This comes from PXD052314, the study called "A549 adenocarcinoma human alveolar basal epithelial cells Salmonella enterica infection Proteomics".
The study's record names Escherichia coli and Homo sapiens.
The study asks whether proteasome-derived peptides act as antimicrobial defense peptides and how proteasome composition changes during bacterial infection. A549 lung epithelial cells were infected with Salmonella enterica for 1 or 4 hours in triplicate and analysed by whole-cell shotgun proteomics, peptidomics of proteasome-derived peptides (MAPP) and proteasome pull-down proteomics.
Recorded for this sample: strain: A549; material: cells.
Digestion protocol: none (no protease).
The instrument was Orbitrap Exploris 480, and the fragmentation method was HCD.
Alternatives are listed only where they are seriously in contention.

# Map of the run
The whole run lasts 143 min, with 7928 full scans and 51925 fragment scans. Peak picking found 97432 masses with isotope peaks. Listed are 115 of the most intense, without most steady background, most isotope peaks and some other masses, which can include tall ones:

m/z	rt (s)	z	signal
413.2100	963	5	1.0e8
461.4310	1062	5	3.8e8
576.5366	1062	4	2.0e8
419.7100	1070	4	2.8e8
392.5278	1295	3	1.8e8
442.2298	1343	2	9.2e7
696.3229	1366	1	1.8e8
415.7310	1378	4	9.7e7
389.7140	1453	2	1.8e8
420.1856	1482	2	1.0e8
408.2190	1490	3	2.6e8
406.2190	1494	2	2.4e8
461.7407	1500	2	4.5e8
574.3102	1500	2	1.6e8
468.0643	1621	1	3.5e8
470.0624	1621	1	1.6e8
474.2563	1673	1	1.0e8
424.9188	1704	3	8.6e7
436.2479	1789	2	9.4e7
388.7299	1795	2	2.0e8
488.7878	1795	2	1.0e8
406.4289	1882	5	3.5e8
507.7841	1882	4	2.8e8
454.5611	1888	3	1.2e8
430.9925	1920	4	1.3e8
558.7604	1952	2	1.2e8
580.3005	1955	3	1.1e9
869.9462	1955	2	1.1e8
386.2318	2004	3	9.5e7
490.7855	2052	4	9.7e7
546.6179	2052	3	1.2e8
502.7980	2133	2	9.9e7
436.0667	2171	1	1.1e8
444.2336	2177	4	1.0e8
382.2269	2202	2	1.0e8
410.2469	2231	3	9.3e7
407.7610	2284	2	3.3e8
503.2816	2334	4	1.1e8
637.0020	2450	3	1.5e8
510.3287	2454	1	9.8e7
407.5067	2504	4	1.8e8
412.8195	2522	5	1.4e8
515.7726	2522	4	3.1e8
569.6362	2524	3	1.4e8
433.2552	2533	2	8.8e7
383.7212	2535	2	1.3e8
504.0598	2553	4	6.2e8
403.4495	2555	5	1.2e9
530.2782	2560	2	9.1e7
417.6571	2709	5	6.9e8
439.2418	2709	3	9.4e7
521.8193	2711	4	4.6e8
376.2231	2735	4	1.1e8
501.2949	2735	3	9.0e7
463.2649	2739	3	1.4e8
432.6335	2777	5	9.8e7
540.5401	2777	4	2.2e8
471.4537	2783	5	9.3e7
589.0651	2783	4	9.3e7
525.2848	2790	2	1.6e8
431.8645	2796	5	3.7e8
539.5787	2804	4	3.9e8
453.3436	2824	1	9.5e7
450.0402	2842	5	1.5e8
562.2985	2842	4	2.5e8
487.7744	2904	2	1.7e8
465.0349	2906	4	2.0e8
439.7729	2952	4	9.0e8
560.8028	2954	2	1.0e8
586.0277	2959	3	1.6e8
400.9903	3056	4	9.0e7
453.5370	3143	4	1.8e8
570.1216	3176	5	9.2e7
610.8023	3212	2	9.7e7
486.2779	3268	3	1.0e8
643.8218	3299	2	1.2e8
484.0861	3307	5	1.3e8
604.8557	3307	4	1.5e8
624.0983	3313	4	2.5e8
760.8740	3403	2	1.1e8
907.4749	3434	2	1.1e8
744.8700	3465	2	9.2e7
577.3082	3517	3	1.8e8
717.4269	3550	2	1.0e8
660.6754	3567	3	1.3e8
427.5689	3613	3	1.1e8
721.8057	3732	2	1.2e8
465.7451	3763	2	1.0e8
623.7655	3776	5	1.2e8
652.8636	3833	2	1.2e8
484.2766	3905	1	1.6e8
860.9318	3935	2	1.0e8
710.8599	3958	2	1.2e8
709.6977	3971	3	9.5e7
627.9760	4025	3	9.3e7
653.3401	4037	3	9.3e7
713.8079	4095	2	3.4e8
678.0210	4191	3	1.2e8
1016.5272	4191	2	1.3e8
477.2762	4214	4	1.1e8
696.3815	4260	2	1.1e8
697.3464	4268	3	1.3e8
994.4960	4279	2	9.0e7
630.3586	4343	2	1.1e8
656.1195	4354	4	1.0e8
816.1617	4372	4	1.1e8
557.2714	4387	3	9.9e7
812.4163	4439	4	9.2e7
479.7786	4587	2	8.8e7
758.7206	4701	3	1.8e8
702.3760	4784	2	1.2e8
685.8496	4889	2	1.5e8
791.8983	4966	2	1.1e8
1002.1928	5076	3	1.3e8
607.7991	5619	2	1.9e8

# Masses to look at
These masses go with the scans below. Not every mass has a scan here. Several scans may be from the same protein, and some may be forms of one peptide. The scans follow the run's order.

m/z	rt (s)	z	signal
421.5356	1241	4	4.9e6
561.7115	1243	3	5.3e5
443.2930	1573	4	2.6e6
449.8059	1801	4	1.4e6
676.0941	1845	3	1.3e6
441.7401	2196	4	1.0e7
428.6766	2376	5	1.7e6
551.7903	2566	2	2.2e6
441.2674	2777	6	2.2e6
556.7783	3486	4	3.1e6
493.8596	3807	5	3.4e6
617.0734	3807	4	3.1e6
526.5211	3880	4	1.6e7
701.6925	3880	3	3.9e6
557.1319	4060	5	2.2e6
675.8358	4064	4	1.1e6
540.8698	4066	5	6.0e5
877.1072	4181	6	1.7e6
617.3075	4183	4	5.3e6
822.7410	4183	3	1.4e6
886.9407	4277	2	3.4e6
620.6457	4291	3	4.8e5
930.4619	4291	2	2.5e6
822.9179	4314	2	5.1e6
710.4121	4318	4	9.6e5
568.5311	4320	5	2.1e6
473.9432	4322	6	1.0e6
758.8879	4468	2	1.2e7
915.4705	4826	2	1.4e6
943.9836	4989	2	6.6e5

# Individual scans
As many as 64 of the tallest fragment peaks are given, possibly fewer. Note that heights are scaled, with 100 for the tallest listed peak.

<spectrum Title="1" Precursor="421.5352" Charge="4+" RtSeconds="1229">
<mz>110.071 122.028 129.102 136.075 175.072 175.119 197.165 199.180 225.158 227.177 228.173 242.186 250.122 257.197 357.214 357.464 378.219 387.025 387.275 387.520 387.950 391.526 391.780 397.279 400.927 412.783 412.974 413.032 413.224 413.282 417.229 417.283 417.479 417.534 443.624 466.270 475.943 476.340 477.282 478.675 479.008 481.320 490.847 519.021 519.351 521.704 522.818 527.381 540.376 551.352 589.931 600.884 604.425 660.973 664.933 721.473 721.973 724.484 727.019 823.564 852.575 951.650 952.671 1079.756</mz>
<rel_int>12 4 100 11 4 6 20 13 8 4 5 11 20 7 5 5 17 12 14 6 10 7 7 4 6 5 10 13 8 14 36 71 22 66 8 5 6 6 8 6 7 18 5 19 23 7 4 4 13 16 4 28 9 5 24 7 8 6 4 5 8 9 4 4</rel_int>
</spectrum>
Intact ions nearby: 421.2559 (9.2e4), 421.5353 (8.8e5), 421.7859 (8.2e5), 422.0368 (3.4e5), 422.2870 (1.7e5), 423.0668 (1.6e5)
Best match: KILKVIRKNLVKKC (0.50) / KILKVIRKNIVKKC (0.50)
The sequence fits with Ile and with Leu.
Identified fragments (first sequence): 122.03 is y1 | 250.12 is y2 | 378.22 is y3 | 477.28 is y4 | 551.35 is y9++ | 600.88 is y10++ | 400.93 is y10+++ | 664.93 is y11++ | 443.62 is y11+++ | 721.47 is y12++ | 481.32 is y12+++ | 519.02 is y13+++ | 242.19 is b2 | 478.68 is b12+++ | 225.16 is b2-NH3 | 417.28 is precursor-NH3++++ | 417.53 is precursor-NH3++++ 13C | 479.01 is b12+++ 13C | 519.35 is y13+++ 13C | 721.97 is y12++ 13C

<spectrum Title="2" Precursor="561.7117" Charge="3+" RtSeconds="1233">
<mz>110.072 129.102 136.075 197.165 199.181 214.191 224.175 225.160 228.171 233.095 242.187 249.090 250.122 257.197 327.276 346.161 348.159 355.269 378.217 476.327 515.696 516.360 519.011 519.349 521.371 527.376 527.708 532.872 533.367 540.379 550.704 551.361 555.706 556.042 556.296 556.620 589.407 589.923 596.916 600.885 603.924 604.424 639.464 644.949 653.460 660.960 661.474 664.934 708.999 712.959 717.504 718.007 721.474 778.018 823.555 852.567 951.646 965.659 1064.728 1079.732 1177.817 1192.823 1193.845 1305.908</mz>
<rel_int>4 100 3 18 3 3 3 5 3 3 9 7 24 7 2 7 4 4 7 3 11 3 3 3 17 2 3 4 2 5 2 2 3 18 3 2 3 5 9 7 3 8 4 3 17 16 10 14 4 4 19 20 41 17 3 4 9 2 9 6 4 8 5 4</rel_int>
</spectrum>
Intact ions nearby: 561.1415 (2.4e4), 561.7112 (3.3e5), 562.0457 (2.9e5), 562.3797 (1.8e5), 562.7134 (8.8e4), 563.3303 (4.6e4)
Best match: KILKVIRKNLVKKC (0.50) / KILKVIRKNIVKKC (0.50)
The sequence fits with Ile and with Leu.
Identified fragments (first sequence): 250.12 is y2 | 378.22 is y3 | 600.89 is y10++ | 664.93 is y11++ | 721.47 is y12++ | 778.02 is y13++ | 519.01 is y13+++ | 242.19 is b2 | 355.27 is b3 | 603.92 is b10++ | 1305.91 is b11 | 653.46 is b11++ | 717.50 is b12++ | 233.10 is y2-NH3 | 712.96 is y12-NH3++ | 224.18 is b2-H2O | 225.16 is b2-NH3 | 644.95 is b11-NH3++ | 709.00 is b12-NH3++ | 214.19 is a2 | 327.28 is a3 | 555.71 is precursor-H2O+++ | 556.04 is precursor-NH3+++ | 519.35 is y13+++ 13C | 718.01 is b12++ 13C

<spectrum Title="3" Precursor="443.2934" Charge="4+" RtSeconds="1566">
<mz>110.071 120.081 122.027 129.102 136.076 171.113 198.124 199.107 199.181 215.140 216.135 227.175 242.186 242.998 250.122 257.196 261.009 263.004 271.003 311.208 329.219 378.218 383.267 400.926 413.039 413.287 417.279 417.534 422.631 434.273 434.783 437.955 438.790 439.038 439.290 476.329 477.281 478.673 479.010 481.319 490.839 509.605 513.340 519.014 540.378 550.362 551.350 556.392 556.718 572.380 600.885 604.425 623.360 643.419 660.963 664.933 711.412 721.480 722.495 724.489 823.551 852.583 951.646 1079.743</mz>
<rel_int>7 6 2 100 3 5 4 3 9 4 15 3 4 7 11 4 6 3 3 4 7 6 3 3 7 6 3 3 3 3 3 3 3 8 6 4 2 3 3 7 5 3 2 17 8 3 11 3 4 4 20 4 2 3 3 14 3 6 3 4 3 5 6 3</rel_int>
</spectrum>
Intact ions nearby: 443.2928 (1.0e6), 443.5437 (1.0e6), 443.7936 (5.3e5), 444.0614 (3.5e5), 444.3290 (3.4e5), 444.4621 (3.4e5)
Best match: SKILKVIRKNLVKKC (0.50) / SKILKVIRKNIVKKC (0.50)
The sequence fits with Ile and with Leu.
Identified fragments (first sequence): 122.03 is y1 | 250.12 is y2 | 378.22 is y3 | 477.28 is y4 | 551.35 is y9++ | 600.89 is y10++ | 400.93 is y10+++ | 664.93 is y11++ | 721.48 is y12++ | 481.32 is y12+++ | 519.01 is y13+++ | 216.14 is b2 | 329.22 is b3 | 198.12 is b2-H2O | 199.11 is b2-NH3 | 311.21 is b3-H2O | 383.27 is b7-NH3++ | 438.79 is precursor-H2O++++ | 439.04 is precursor-NH3++++ | 439.29 is precursor-NH3++++ 13C

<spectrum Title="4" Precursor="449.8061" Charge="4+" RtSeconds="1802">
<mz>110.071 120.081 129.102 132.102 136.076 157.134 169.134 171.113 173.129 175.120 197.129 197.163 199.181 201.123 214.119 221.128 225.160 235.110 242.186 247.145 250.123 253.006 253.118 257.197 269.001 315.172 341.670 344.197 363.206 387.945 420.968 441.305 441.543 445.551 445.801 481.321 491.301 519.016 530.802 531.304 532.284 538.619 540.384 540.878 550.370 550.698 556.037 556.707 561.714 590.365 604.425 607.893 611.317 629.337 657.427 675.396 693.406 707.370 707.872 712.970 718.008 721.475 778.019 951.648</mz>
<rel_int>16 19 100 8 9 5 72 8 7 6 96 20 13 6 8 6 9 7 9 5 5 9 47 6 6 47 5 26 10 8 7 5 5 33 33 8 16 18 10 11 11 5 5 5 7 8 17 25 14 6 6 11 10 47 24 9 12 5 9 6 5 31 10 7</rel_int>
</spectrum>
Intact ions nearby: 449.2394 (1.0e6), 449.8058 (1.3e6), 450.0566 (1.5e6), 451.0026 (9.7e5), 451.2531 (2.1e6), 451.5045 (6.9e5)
Best match: KILKVIRKNLVKKCL (0.50) / KILKVIRKNIVKKCL (0.50)
The sequence fits with Ile and with Leu.
Identified fragments (first sequence): 132.10 is y1 | 235.11 is y2 | 363.21 is y3 | 491.30 is y4 | 590.37 is y5 | 607.89 is y10++ | 657.43 is y11++ | 721.48 is y12++ | 481.32 is y12+++ | 778.02 is y13++ | 519.02 is y13+++ | 556.71 is y14+++ | 242.19 is b2 | 225.16 is b2-NH3 | 169.13 is b3-H2O++ | 445.55 is precursor-NH3++++ | 445.80 is precursor-NH3++++ 13C

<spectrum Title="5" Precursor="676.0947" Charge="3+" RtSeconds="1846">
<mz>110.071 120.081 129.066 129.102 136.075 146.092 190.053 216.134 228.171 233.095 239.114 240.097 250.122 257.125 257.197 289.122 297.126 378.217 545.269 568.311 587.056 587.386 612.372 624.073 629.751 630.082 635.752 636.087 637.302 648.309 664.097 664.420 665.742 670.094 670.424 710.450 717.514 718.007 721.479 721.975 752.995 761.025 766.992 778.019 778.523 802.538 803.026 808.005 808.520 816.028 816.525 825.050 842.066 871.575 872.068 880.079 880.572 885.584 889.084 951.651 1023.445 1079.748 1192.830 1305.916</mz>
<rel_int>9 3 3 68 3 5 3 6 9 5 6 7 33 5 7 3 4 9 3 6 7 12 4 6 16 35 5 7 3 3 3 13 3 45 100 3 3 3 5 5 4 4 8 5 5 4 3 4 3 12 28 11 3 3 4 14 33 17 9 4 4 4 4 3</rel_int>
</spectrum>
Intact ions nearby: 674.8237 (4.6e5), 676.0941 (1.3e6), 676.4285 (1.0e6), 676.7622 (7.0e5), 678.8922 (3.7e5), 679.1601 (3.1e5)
Best match: QQSKILKVIRKNLVKKC (0.45) / QQSKILKVIRKNIVKKC (0.45)
The sequence fits with Ile and with Leu.
Identified fragments (first sequence): 250.12 is y2 | 378.22 is y3 | 721.48 is y12++ | 778.02 is y13++ | 842.07 is y14++ | 885.58 is y15++ | 257.13 is b2 | 889.08 is b15++ | 233.10 is y2-NH3 | 239.11 is b2-H2O | 240.10 is b2-NH3 | 568.31 is b5-NH3 | 710.45 is b12-NH3++ | 766.99 is b13-NH3++ | 816.03 is b14-H2O++ | 816.53 is b14-NH3++ | 880.08 is b15-H2O++ | 880.57 is b15-NH3++ | 670.09 is precursor-H2O+++ | 670.42 is precursor-NH3+++ | 216.13 is int. SK | 228.17 is int. KV | 257.20 is int. KK | 721.98 is y12++ 13C | 778.52 is y13++ 13C

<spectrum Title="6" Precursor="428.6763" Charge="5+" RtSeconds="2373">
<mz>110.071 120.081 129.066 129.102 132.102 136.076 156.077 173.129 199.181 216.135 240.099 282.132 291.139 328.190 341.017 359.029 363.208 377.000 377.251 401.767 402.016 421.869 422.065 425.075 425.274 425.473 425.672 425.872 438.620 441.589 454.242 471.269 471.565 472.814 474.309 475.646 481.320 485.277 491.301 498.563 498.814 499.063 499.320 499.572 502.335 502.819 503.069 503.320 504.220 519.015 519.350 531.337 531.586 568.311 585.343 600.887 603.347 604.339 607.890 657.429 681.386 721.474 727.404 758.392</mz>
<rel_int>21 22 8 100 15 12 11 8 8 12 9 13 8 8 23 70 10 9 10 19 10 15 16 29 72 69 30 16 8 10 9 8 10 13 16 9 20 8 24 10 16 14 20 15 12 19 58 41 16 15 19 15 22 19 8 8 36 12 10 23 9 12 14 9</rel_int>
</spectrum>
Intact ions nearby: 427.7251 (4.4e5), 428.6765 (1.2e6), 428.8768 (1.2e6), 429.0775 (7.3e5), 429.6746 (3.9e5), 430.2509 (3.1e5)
Best match: QQSKILKVIRKNLVKKCL (0.45) / QQSKILKVIRKNIVKKCL (0.45)
The sequence fits with Ile and with Leu.
Identified fragments (first sequence): 132.10 is y1 | 363.21 is y3 | 491.30 is y4 | 607.89 is y10++ | 657.43 is y11++ | 438.62 is y11+++ | 721.47 is y12++ | 481.32 is y12+++ | 519.02 is y13+++ | 585.34 is b5 | 240.10 is b2-NH3 | 454.24 is b4-H2O | 568.31 is b5-NH3 | 681.39 is b6-NH3 | 425.08 is precursor-H2O^5 | 425.27 is precursor-NH3^5 | 425.47 is precursor-NH3^5 13C | 425.67 is precursor-NH3^5 13C2 | 425.87 is precursor-NH3^5 13C3 | 519.35 is y13+++ 13C

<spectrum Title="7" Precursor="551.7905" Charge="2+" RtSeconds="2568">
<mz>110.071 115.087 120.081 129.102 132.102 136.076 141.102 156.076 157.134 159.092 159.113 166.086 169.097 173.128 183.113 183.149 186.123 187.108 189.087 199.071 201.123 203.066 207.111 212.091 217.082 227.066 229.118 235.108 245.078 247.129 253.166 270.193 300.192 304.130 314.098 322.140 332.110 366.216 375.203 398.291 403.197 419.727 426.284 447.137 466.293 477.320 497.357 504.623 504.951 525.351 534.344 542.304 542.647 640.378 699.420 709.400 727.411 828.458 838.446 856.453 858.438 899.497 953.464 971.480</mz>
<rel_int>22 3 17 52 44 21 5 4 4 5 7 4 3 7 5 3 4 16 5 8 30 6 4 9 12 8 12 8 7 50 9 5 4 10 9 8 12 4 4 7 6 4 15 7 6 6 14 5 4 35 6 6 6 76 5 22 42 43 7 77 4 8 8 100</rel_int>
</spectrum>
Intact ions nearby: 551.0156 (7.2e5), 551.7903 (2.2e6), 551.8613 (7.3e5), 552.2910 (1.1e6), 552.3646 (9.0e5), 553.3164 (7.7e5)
Best match: IRGVVDSEDL (0.85) / IRGVVDSEDI (0.15)
The sequence fits with Ile and with Leu.
Identified fragments (first sequence): 132.10 is y1 | 247.13 is y2 | 270.19 is b2 | 426.28 is b4 | 525.35 is b5 | 640.38 is b6 | 727.41 is b7 | 856.45 is b8 | 971.48 is b9 | 229.12 is y2-H2O | 253.17 is b2-NH3 | 709.40 is b7-H2O | 838.45 is b8-H2O | 419.73 is b8-H2O++ | 953.46 is b9-H2O | 398.29 is a4 | 497.36 is a5 | 699.42 is a7 | 828.46 is a8 | 189.09 is int. SE-CO | 199.07 is int. SE-H2O | 203.07 is int. DS | 217.08 is int. SE | 227.07 is int. ED-H2O | 245.08 is int. ED | 314.10 is int. DSE-H2O | 332.11 is int. DSE | 447.14 is int. DSED

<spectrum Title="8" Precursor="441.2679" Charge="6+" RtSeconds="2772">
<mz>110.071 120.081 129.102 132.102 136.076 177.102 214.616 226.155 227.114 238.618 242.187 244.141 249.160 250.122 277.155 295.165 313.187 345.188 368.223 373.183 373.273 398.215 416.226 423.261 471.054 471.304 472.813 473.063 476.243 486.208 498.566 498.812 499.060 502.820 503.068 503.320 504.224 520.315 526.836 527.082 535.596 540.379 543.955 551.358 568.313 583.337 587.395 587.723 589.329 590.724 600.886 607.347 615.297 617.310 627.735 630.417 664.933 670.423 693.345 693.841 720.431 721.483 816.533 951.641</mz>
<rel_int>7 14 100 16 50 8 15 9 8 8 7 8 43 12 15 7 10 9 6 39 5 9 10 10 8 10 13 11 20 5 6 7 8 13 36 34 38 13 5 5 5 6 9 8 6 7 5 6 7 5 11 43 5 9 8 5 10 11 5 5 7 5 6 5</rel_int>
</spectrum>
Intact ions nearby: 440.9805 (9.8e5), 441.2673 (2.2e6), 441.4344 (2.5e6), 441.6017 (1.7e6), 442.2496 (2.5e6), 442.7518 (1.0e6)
Best match: SREMLQQSKILKVIRKNLVKKC (0.45) / SREMLQQSKILKVIRKNIVKKC (0.45)
The sequence fits with Ile and with Leu.
Identified fragments (first sequence): 250.12 is y2 | 551.36 is y9++ | 600.89 is y10++ | 664.93 is y11++ | 721.48 is y12++ | 590.72 is y15+++ | 244.14 is b2 | 373.18 is b3 | 504.22 is b4 | 617.31 is b5 | 227.11 is b2-NH3 | 345.19 is a3

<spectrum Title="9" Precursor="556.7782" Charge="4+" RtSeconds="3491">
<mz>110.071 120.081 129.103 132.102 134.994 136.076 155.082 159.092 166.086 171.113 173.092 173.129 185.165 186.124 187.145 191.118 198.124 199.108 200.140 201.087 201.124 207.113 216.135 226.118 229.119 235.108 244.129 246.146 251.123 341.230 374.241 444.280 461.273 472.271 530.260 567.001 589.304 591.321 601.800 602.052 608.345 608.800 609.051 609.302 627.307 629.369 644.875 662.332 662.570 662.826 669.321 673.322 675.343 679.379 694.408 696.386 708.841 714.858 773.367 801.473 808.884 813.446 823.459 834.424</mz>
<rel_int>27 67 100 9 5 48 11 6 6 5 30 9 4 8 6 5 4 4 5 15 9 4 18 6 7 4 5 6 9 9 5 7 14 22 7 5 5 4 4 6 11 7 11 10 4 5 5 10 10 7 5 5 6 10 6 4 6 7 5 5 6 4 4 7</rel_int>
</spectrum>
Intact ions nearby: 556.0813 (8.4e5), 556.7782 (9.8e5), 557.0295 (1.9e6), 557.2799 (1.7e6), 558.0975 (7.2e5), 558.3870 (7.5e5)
Best match: AEDKENYKKFYEAFSKNL (0.99)
Identified fragments: 132.10 is y1 | 246.15 is y2 | 374.24 is y3 | 461.27 is y4 | 608.35 is y5 | 679.38 is y6 | 675.34 is y16+++ | 201.09 is b2 | 627.31 is b10++ | 708.84 is b11++ | 773.37 is b12++ | 808.88 is b13++ | 229.12 is y2-NH3 | 591.32 is y5-NH3 | 173.09 is a2 | 120.08 is immonium F | 136.08 is immonium Y

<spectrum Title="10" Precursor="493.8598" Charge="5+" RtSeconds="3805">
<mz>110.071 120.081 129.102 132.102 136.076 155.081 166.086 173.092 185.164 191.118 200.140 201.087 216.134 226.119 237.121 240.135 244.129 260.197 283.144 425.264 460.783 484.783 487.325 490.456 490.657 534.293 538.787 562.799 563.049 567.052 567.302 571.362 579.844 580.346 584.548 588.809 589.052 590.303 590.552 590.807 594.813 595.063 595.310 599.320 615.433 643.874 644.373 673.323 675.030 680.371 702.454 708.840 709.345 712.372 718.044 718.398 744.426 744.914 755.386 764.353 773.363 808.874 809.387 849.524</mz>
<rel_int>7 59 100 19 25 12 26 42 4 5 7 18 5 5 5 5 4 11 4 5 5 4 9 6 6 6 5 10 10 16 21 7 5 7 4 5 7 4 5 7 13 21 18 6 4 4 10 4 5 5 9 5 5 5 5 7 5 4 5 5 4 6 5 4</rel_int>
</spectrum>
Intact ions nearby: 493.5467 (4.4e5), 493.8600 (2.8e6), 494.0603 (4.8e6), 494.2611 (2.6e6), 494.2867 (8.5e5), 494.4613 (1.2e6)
Against scan 9, the neutral mass is about 241.18 Da heavier. Shared peaks include scan 9's b2, b11++, b12++, b13++ and y1. Moved by the same mass: that scan's y2 to 487.33 (y4 here), y4 to 702.45 (y6 here), y5 to 849.52 (y7 here).
Best match: AEDKENYKKFYEAFSKNLKL (0.99)
Identified fragments: 132.10 is y1 | 260.20 is y2 | 487.33 is y4 | 702.45 is y6 | 849.52 is y7 | 425.26 is y7++ | 460.78 is y8++ | 680.37 is y11++ | 744.43 is y12++ | 201.09 is b2 | 708.84 is b11++ | 773.36 is b12++ | 808.87 is b13++ | 764.35 is b12-H2O++ | 173.09 is a2 | 490.46 is precursor-NH3^5 | 120.08 is immonium F | 136.08 is immonium Y | 490.66 is precursor-NH3^5 13C | 709.35 is b11++ 13C

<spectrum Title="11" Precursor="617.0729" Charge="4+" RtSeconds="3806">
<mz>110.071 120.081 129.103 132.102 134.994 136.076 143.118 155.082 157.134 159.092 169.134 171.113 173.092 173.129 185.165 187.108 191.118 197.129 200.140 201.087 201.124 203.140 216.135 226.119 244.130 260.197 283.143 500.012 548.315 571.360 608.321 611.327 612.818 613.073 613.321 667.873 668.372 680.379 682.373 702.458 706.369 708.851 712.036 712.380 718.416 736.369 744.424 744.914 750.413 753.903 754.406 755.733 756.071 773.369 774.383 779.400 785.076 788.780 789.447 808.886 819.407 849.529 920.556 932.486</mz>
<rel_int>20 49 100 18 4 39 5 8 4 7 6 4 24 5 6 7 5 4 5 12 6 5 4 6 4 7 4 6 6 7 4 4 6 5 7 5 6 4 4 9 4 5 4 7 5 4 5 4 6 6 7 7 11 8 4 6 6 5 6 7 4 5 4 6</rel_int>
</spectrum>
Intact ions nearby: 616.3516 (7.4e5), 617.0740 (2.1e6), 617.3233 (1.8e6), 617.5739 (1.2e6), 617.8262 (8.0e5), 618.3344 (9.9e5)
Same neutral mass as scan 10, in a different charge state and at about the same time. Shared peaks include scan 10's b12++, b13++, y1, y2, y6, y7, y11++ and y12++.
Best match: AEDKENYKKFYEAFSKNLKL (0.90)
Identified fragments: 132.10 is y1 | 260.20 is y2 | 702.46 is y6 | 849.53 is y7 | 920.56 is y8 | 680.38 is y11++ | 744.42 is y12++ | 755.73 is y18+++ | 201.09 is b2 | 708.85 is b11++ | 773.37 is b12++ | 808.89 is b13++ | 173.09 is a2 | 612.82 is precursor-NH3++++ | 120.08 is immonium F | 136.08 is immonium Y | 613.07 is precursor-NH3++++ 13C | 613.32 is precursor-NH3++++ 13C2 | 756.07 is y18+++ 13C

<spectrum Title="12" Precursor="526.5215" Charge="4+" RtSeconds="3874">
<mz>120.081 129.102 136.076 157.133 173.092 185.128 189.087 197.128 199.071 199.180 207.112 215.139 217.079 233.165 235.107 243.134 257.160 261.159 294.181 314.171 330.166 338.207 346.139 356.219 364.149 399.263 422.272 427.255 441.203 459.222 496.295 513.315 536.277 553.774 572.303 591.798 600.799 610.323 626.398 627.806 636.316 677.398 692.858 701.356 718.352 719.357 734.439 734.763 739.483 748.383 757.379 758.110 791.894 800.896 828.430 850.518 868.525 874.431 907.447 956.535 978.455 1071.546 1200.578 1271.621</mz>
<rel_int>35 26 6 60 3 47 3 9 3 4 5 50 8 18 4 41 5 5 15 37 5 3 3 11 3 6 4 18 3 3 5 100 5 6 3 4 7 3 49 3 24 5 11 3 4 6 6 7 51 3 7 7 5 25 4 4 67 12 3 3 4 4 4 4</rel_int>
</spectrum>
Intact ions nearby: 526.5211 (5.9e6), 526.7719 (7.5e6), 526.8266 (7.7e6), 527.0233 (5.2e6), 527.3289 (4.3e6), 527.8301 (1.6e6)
Best match: LELFSELAEDKENYKKF (0.99)
Identified fragments: 294.18 is y2 | 422.27 is y3 | 828.43 is y6 | 1071.55 is y8 | 536.28 is y8++ | 1200.58 is y9 | 600.80 is y9++ | 1271.62 is y10 | 636.32 is y10++ | 692.86 is y11++ | 757.38 is y12++ | 800.90 is y13++ | 874.43 is y14++ | 243.13 is b2 | 356.22 is b3 | 719.36 is b6 | 591.80 is y9-H2O++ | 627.81 is y10-NH3++ | 791.89 is y13-H2O++ | 338.21 is b3-H2O | 572.30 is b5-H2O | 701.36 is b6-H2O | 215.14 is a2 | 314.17 is int. ELA | 330.17 is int. SEL | 346.14 is int. FSE-H2O | 364.15 is int. FSE | 120.08 is immonium F | 136.08 is immonium Y

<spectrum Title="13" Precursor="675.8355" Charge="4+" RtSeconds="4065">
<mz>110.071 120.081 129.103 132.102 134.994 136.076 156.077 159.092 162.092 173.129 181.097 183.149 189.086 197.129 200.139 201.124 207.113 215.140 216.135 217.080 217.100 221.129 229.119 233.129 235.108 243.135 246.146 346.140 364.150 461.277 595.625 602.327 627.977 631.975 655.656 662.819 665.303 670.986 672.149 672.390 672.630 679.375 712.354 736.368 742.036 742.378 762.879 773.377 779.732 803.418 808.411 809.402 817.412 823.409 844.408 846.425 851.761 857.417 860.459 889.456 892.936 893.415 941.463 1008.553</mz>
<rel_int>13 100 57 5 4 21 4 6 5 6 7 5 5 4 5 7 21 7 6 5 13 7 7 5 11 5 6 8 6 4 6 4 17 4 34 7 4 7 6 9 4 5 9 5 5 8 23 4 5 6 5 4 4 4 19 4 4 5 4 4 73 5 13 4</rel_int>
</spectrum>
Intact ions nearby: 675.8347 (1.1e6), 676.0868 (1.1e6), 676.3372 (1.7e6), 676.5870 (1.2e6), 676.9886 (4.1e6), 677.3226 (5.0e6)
Against scan 9, this peptide measures about 476.23 Da heavier. The peaks in common include that scan's y1, y2, y4 and y6.
Best match: FSELAEDKENYKKFYEAFSKNL (0.90)
Identified fragments: 132.10 is y1 | 246.15 is y2 | 461.28 is y4 | 679.38 is y6 | 742.04 is y18+++ | 779.73 is y19+++ | 851.76 is y21+++ | 235.11 is b2 | 364.15 is b3 | 229.12 is y2-NH3 | 217.10 is b2-H2O | 346.14 is b3-H2O | 207.11 is a2 | 120.08 is immonium F | 136.08 is immonium Y

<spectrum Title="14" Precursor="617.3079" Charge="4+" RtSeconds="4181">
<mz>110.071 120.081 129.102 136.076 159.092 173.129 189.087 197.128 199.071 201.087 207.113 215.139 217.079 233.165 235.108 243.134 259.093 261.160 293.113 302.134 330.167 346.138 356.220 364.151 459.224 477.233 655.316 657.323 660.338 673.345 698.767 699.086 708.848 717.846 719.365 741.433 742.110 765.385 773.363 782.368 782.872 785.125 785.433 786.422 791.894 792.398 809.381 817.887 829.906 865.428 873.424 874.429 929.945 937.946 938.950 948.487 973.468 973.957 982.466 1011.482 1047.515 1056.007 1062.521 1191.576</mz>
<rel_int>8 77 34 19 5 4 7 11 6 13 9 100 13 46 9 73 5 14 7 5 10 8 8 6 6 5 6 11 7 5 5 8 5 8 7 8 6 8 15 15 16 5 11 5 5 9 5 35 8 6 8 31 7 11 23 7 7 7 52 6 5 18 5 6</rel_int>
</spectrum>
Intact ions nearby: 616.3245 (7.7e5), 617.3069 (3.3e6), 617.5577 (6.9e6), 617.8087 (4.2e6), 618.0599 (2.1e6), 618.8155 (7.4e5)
Compared with scan 12, this peptide measures about 363.15 Da heavier. Shared peaks include scan 12's b2, b3 and b6. Shifted by that mass, divided by the ion's charge: that scan's y2 to 657.32 (y5 here), y3 to 785.43 (y6 here), y6 to 1191.58 (y9 here), y8++ to 717.85 (y11++ here), y9++ to 782.37 (y12++ here).
Best match: LELFSELAEDKENYKKFYEA (0.99)
Identified fragments: 657.32 is y5 | 785.43 is y6 | 948.49 is y7 | 1062.52 is y8 | 1191.58 is y9 | 660.34 is y10++ | 717.85 is y11++ | 782.37 is y12++ | 817.89 is y13++ | 874.43 is y14++ | 938.95 is y15++ | 982.47 is y16++ | 655.32 is y16+++ | 1056.01 is y17++ | 243.13 is b2 | 356.22 is b3 | 719.37 is b6 | 201.09 is y2-H2O | 364.15 is y3-H2O | 708.85 is y11-H2O++ | 773.36 is y12-H2O++ | 809.38 is y13-NH3++ | 865.43 is y14-H2O++ | 929.95 is y15-H2O++ | 973.47 is y16-H2O++ | 973.96 is y16-NH3++ | 215.14 is a2 | 207.11 is int. FS-CO | 233.17 is int. LF-CO | 235.11 is int. FS | 261.16 is int. LF | 293.11 is int. YE | 330.17 is int. SEL | 477.23 is int. ELFS | 120.08 is immonium F | 136.08 is immonium Y | 782.87 is y12++ 13C

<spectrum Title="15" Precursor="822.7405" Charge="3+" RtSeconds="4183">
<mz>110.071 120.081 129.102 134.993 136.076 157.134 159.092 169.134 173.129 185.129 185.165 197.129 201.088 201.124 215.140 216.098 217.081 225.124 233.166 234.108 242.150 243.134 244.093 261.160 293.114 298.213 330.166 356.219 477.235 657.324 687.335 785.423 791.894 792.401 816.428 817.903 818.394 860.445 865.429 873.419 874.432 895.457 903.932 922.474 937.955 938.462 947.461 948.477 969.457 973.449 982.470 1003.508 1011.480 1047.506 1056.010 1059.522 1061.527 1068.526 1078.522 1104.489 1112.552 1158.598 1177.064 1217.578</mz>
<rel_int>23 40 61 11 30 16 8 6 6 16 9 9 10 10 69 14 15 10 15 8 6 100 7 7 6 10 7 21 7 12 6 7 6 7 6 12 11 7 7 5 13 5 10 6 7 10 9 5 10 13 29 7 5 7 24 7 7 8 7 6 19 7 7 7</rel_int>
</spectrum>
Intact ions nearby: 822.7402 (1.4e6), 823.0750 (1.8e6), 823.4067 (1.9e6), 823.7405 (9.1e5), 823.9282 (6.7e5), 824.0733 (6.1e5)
The same neutral mass as scan 14, in a different charge state and at about the same time. Shared peaks include scan 14's b3, y5, y6, y7, y13++, y14++, y16++ and y17++.
Best match: LELFSELAEDKENYKKFYEA (0.90)
Identified fragments: 657.32 is y5 | 785.42 is y6 | 948.48 is y7 | 817.90 is y13++ | 874.43 is y14++ | 982.47 is y16++ | 1056.01 is y17++ | 1112.55 is y18++ | 1177.06 is y19++ | 243.13 is b2 | 356.22 is b3 | 201.09 is y2-H2O | 865.43 is y14-H2O++ | 973.45 is y16-H2O++ | 1047.51 is y17-NH3++ | 225.12 is b2-H2O | 215.14 is a2 | 157.13 is int. LA-CO | 185.13 is int. LA | 216.10 is int. EN-CO | 217.08 is int. SE | 233.17 is int. LF-CO | 244.09 is int. EN | 261.16 is int. LF | 293.11 is int. YE | 330.17 is int. SEL | 477.24 is int. ELFS | 120.08 is immonium F | 136.08 is immonium Y

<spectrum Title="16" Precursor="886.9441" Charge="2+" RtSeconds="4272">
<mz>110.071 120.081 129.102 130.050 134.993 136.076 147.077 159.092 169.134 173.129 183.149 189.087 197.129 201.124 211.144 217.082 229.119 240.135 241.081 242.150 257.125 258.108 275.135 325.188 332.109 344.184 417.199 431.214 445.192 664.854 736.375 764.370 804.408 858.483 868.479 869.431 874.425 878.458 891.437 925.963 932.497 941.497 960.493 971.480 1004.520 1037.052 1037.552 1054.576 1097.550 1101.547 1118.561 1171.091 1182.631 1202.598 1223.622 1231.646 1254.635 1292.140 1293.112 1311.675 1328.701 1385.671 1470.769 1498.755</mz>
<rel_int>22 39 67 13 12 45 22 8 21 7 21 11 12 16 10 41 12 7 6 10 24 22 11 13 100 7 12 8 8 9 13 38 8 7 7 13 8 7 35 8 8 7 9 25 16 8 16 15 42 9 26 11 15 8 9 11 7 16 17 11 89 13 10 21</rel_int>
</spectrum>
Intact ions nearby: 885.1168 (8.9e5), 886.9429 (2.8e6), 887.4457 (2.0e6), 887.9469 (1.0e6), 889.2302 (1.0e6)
Best match: SEDLPLNISREMLQQ (0.99)
Identified fragments: 147.08 is y1 | 275.14 is y2 | 804.41 is y6 | 891.44 is y7 | 1004.52 is y8 | 1118.56 is y9 | 1231.65 is y10 | 1328.70 is y11 | 664.85 is y11++ | 217.08 is b2 | 332.11 is b3 | 445.19 is b4 | 1254.64 is b11 | 1385.67 is b12 | 1498.76 is b13 | 130.05 is y1-NH3 | 257.13 is y2-H2O | 258.11 is y2-NH3 | 1311.68 is y11-NH3 | 189.09 is a2 | 417.20 is a4 | 1470.77 is a13 | 173.13 is int. IS-CO | 183.15 is int. LP-CO | 201.12 is int. IS | 211.14 is int. LP | 229.12 is int. DL | 242.15 is int. LQ | 325.19 is int. PLN

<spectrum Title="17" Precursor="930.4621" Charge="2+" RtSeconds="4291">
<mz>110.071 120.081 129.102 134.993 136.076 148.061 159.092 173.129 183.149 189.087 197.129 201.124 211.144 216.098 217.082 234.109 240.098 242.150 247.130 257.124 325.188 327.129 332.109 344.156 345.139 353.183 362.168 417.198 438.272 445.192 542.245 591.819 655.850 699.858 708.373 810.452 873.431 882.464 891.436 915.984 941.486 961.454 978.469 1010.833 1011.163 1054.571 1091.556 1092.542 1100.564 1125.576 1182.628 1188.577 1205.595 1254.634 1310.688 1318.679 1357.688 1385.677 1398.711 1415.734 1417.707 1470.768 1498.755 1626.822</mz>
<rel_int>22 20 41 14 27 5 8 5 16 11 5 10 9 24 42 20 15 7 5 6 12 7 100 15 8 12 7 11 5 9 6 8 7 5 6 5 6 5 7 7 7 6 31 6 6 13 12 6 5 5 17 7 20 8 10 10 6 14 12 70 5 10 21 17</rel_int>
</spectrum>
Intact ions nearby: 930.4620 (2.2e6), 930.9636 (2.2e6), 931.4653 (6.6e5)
Compared with scan 16, this peptide measures about 87.04 Da heavier. Recurring here: scan 16's b2, b3, b4, b11, b12 and b13. Moved by the same mass: that scan's y1 to 234.11 (y2 here), y2 to 362.17 (y3 here), y6 to 891.44 (y7 here), y7 to 978.47 (y8 here), y8 to 1091.56 (y9 here).
Best match: SEDLPLNISREMLQQS (0.99)
Identified fragments: 234.11 is y2 | 362.17 is y3 | 891.44 is y7 | 978.47 is y8 | 1091.56 is y9 | 1205.60 is y10 | 1318.68 is y11 | 1415.73 is y12 | 708.37 is y12++ | 217.08 is b2 | 332.11 is b3 | 445.19 is b4 | 542.25 is b5 | 882.46 is b8 | 1254.63 is b11 | 1385.68 is b12 | 1498.76 is b13 | 1626.82 is b14 | 216.10 is y2-H2O | 344.16 is y3-H2O | 345.14 is y3-NH3 | 873.43 is y7-H2O | 1188.58 is y10-NH3 | 1398.71 is y12-NH3 | 699.86 is y12-NH3++ | 189.09 is a2 | 417.20 is a4 | 1357.69 is a12 | 1470.77 is a13 | 173.13 is int. IS-CO | 183.15 is int. LP-CO | 201.12 is int. IS | 211.14 is int. LP | 242.15 is int. LQ | 257.12 is int. QQ | 325.19 is int. PLN | 438.27 is int. LPLN

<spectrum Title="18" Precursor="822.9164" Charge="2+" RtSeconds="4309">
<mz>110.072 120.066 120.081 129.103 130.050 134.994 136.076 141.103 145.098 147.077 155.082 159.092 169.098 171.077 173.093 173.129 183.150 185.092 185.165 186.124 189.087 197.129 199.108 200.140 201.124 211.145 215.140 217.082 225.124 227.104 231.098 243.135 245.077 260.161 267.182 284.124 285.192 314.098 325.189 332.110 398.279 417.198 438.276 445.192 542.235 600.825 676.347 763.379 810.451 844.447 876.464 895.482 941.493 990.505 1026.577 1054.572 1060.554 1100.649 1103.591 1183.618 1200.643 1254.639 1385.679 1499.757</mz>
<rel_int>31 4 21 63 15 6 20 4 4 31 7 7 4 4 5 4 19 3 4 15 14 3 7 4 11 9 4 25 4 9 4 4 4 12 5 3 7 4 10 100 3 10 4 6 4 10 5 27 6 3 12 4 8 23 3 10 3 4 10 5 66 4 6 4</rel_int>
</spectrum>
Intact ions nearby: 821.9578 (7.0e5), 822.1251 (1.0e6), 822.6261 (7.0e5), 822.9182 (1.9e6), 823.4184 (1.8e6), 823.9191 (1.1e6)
Against scan 16, this peptide measures about 128.06 Da lighter. The peaks in common include that scan's b2, b3, b4, b11, b12 and y1. Moved by the same mass: scan 16's y6 to 676.35 (y5 here), y7 to 763.38 (y6 here), y8 to 876.46 (y7 here), y9 to 990.51 (y8 here), y10 to 1103.59 (y9 here).
Best match: SEDLPLNISREMLQ (0.99)
Identified fragments: 147.08 is y1 | 260.16 is y2 | 676.35 is y5 | 763.38 is y6 | 876.46 is y7 | 990.51 is y8 | 1103.59 is y9 | 1200.64 is y10 | 600.83 is y10++ | 217.08 is b2 | 332.11 is b3 | 445.19 is b4 | 1254.64 is b11 | 1385.68 is b12 | 130.05 is y1-NH3 | 243.14 is y2-NH3 | 1183.62 is y10-NH3 | 314.10 is b3-H2O | 189.09 is a2 | 417.20 is a4 | 173.13 is int. IS-CO | 183.15 is int. LP-CO | 201.12 is int. IS | 211.15 is int. LP | 245.08 is int. ED | 325.19 is int. PLN | 438.28 is int. LPLN

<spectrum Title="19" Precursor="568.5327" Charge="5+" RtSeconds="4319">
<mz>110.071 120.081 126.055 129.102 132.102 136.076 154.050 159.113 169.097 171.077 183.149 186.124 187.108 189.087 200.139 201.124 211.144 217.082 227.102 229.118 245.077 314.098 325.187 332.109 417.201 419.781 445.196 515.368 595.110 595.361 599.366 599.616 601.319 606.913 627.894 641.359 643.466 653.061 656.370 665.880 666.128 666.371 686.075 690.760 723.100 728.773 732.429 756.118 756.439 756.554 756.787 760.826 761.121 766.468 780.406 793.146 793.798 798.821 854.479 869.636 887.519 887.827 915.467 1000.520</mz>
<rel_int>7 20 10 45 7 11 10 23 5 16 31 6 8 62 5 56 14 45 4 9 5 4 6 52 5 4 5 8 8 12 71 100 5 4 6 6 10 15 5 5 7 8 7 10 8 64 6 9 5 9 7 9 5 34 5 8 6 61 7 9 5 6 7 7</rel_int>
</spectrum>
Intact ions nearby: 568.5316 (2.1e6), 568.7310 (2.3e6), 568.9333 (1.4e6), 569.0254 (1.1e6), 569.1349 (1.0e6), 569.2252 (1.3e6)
Relative to scan 17, this peptide measures about 978.72 Da heavier. Shared peaks include scan 17's b2, b3 and b4.
Best match: SEDLPLNISREMLQQSKILKVIRK (0.99)
Identified fragments: 515.37 is y4 | 643.47 is y5 | 756.55 is y6 | 869.64 is y7 | 606.91 is y10++ | 653.06 is y16+++ | 690.76 is y17+++ | 728.77 is y18+++ | 766.47 is y19+++ | 798.82 is y20+++ | 217.08 is b2 | 332.11 is b3 | 445.20 is b4 | 129.10 is y1-H2O | 200.14 is y3-NH3++ | 314.10 is b3-H2O | 189.09 is a2 | 417.20 is a4 | 325.19 is int. PLN

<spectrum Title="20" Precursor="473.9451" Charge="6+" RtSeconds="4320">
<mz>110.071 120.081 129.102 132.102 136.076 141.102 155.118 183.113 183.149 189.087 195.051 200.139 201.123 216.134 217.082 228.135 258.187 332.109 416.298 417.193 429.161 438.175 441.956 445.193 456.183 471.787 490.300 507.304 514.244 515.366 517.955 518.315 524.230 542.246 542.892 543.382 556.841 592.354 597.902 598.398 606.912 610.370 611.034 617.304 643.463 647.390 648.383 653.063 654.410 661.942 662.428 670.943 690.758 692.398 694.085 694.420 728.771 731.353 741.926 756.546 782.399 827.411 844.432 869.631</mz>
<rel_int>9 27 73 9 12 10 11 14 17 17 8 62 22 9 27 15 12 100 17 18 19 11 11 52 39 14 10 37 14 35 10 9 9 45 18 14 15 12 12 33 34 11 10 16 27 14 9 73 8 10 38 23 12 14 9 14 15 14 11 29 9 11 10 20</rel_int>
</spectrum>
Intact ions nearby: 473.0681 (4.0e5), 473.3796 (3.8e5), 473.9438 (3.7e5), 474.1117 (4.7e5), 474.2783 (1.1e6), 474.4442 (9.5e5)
The same neutral mass as scan 19, in a different charge state and at about the same time. Recurring here: that scan's y4, y5, y6, y7, y10++, y16+++, y17+++ and y18+++.
Best match: SEDLPLNISREMLQQSKILKVIRK (0.99)
Identified fragments: 416.30 is y3 | 515.37 is y4 | 258.19 is y4++ | 643.46 is y5 | 756.55 is y6 | 869.63 is y7 | 606.91 is y10++ | 670.94 is y11++ | 653.06 is y16+++ | 690.76 is y17+++ | 728.77 is y18+++ | 217.08 is b2 | 332.11 is b3 | 445.19 is b4 | 542.25 is b5 | 129.10 is y1-H2O | 200.14 is y3-NH3++ | 597.90 is y10-H2O++ | 598.40 is y10-NH3++ | 661.94 is y11-H2O++ | 662.43 is y11-NH3++ | 524.23 is b5-H2O | 189.09 is a2 | 183.11 is int. IS-H2O | 201.12 is int. IS | 216.13 is int. SK | 228.14 is int. LN | 417.19 is int. REM

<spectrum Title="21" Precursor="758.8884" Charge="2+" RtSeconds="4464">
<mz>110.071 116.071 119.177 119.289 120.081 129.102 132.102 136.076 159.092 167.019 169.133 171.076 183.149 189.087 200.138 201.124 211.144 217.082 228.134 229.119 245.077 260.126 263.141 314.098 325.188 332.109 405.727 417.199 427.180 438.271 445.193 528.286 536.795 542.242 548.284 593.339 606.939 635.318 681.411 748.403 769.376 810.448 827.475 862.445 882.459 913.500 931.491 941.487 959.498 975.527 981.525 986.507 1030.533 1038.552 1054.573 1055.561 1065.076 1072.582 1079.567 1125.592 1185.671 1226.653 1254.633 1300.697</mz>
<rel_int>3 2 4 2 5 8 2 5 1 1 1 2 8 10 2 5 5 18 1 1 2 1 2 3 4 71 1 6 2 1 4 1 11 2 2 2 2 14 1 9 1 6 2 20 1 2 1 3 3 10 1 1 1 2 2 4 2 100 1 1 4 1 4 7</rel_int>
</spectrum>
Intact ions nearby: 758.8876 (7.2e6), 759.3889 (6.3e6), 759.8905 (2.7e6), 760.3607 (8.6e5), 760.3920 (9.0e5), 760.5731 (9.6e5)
Against scan 18, the neutral mass is about 128.06 Da lighter. Recurring here: that scan's b2, b3, b4 and b11. Moved by the same mass: that scan's y2 to 132.10 (y1 here), y5 to 548.28 (y4 here), y6 to 635.32 (y5 here), y7 to 748.40 (y6 here), y8 to 862.45 (y7 here).
Best match: SEDLPLNISREML (0.99)
Identified fragments: 132.10 is y1 | 263.14 is y2 | 548.28 is y4 | 635.32 is y5 | 748.40 is y6 | 862.45 is y7 | 975.53 is y8 | 1072.58 is y9 | 536.80 is y9++ | 1185.67 is y10 | 593.34 is y10++ | 1300.70 is y11 | 217.08 is b2 | 332.11 is b3 | 445.19 is b4 | 542.24 is b5 | 769.38 is b7 | 882.46 is b8 | 1125.59 is b10 | 1254.63 is b11 | 1054.57 is y9-H2O | 1055.56 is y9-NH3 | 528.29 is y9-NH3++ | 314.10 is b3-H2O | 427.18 is b4-H2O | 189.09 is a2 | 417.20 is a4 | 183.15 is int. LP-CO | 200.14 is int. LN-CO | 201.12 is int. IS | 211.14 is int. LP | 228.13 is int. LN | 229.12 is int. DL | 245.08 is int. ED | 325.19 is int. PLN | 438.27 is int. LPLN

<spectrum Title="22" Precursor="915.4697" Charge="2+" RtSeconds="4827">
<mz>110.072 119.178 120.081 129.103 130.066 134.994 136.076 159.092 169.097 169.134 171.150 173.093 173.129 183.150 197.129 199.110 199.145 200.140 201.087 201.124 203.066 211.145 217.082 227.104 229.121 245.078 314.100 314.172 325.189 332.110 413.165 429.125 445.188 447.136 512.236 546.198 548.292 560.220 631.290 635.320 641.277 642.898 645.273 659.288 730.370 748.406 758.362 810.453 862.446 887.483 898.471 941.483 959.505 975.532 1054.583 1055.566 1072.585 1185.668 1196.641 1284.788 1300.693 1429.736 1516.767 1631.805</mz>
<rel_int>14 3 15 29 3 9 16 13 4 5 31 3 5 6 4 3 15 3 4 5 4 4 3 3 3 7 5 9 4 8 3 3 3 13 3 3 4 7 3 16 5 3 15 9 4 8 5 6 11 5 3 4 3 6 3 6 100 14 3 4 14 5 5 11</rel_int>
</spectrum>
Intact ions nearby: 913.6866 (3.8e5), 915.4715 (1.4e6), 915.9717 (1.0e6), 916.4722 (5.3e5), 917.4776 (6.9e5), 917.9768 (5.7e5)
Relative to scan 21, this peptide measures about 313.16 Da heavier. Recurring here: that scan's y4, y5, y6, y7, y8, y9, y10 and y11. Shifted by that mass: that scan's b3 to 645.27 (b6 here), b4 to 758.36 (b7 here).
Best match: VVDSEDLPLNISREML (0.99)
Identified fragments: 548.29 is y4 | 635.32 is y5 | 748.41 is y6 | 862.45 is y7 | 975.53 is y8 | 1072.59 is y9 | 1185.67 is y10 | 1300.69 is y11 | 1429.74 is y12 | 1516.77 is y13 | 1631.81 is y14 | 199.15 is b2 | 314.17 is b3 | 645.27 is b6 | 758.36 is b7 | 1054.58 is y9-H2O | 1055.57 is y9-NH3 | 512.24 is b5-H2O | 171.15 is a2 | 173.13 is int. IS-CO | 183.15 is int. LP-CO | 201.12 is int. IS | 203.07 is int. DS | 211.15 is int. LP | 217.08 is int. SE | 245.08 is int. ED | 314.10 is int. DSE-H2O | 325.19 is int. PLN | 332.11 is int. DSE | 447.14 is int. DSED

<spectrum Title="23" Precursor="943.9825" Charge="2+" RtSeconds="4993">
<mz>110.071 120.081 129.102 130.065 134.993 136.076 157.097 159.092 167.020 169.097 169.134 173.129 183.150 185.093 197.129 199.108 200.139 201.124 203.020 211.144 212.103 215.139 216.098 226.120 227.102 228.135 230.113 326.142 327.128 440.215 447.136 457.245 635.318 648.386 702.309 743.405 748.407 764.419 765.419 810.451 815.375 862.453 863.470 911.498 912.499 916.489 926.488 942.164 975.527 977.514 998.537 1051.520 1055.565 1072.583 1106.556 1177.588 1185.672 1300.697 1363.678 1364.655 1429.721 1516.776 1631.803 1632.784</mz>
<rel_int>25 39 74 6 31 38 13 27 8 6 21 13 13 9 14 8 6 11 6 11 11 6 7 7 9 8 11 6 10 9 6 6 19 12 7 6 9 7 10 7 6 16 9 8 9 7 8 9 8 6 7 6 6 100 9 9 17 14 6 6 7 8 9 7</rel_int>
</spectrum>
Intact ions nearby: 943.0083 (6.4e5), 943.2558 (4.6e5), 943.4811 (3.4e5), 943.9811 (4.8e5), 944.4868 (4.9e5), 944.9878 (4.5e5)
Relative to scan 22, this peptide measures about 57.03 Da heavier. Recurring here: scan 22's y7, y8, y9, y10, y11, y12, y13 and y14. Shifted by that mass: scan 22's b7 to 815.38 (b8 here).
Best match: GVVDSEDLPLNISREML (0.99)
Identified fragments: 635.32 is y5 | 748.41 is y6 | 862.45 is y7 | 975.53 is y8 | 1072.58 is y9 | 1185.67 is y10 | 1300.70 is y11 | 1429.72 is y12 | 1516.78 is y13 | 1631.80 is y14 | 157.10 is b2 | 815.38 is b8 | 1055.57 is y9-NH3 | 440.22 is b5-H2O | 129.10 is a2 | 447.14 is int. DSED

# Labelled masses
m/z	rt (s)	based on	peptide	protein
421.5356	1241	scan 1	KILKVIRKNLVKKC (I or L uncertain)	HSP90AB1 (or a close relative)
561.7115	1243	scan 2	KILKVIRKNLVKKC (I or L uncertain)	HSP90AB1 (or a close relative)
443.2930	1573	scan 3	SKILKVIRKNLVKKC (I or L uncertain)	HSP90AB1 (or a close relative)
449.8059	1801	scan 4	KILKVIRKNLVKKCL (I or L uncertain)	HSP90AB1 (or a close relative)
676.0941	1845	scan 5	QQSKILKVIRKNLVKKC (I or L uncertain)	HSP90AB1 (or a close relative)
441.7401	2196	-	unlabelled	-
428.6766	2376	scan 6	QQSKILKVIRKNLVKKCL (I or L uncertain)	HSP90AB1 (or a close relative)
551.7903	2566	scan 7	IRGVVDSEDL	HSP90AB1 (or a close relative)
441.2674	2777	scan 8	SREMLQQSKILKVIRKNLVKKC (I or L uncertain)	HSP90AB1 (or a close relative)
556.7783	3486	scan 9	AEDKENYKKFYEAFSKNL	HSP90AB1
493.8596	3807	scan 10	AEDKENYKKFYEAFSKNLKL	HSP90AB1
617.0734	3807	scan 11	AEDKENYKKFYEAFSKNLKL	HSP90AB1
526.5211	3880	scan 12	LELFSELAEDKENYKKF	HSP90AB1
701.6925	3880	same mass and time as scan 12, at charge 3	LELFSELAEDKENYKKF	HSP90AB1
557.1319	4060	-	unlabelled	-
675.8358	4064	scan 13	FSELAEDKENYKKFYEAFSKNL	HSP90AB1
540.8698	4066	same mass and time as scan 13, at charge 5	FSELAEDKENYKKFYEAFSKNL	HSP90AB1
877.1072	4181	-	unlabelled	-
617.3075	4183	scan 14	LELFSELAEDKENYKKFYEA	HSP90AB1
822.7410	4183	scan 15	LELFSELAEDKENYKKFYEA	HSP90AB1
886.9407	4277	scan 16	SEDLPLNISREMLQQ	HSP90AB1 (or a close relative)
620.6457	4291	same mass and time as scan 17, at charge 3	SEDLPLNISREMLQQS	HSP90AB1 (or a close relative)
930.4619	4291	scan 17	SEDLPLNISREMLQQS	HSP90AB1 (or a close relative)
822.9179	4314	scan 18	SEDLPLNISREMLQ	HSP90AB1 (or a close relative)
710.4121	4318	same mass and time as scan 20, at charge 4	SEDLPLNISREMLQQSKILKVIRK	HSP90AB1 (or a close relative)
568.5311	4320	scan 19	SEDLPLNISREMLQQSKILKVIRK	HSP90AB1 (or a close relative)
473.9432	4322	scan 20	SEDLPLNISREMLQQSKILKVIRK	HSP90AB1 (or a close relative)
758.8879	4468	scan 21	SEDLPLNISREML	HSP90AB1 (or a close relative)
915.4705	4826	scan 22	VVDSEDLPLNISREML	HSP90AB1 (or a close relative)
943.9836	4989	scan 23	GVVDSEDLPLNISREML	HSP90AB1 (or a close relative)

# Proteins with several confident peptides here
- Scans 1, 2, 3, 4, 5, 6, 7, 8, 9, 10, 11, 12, 13, 14, 15, 16, 17, 18, 19, 20, 21, 22 and 23: 19 peptides of Heat shock protein HSP 90-beta (HSP90AB1, P08238). These scans cover residues 377-439 of its 724 residues. 14 of the peptides could also come from a close relative.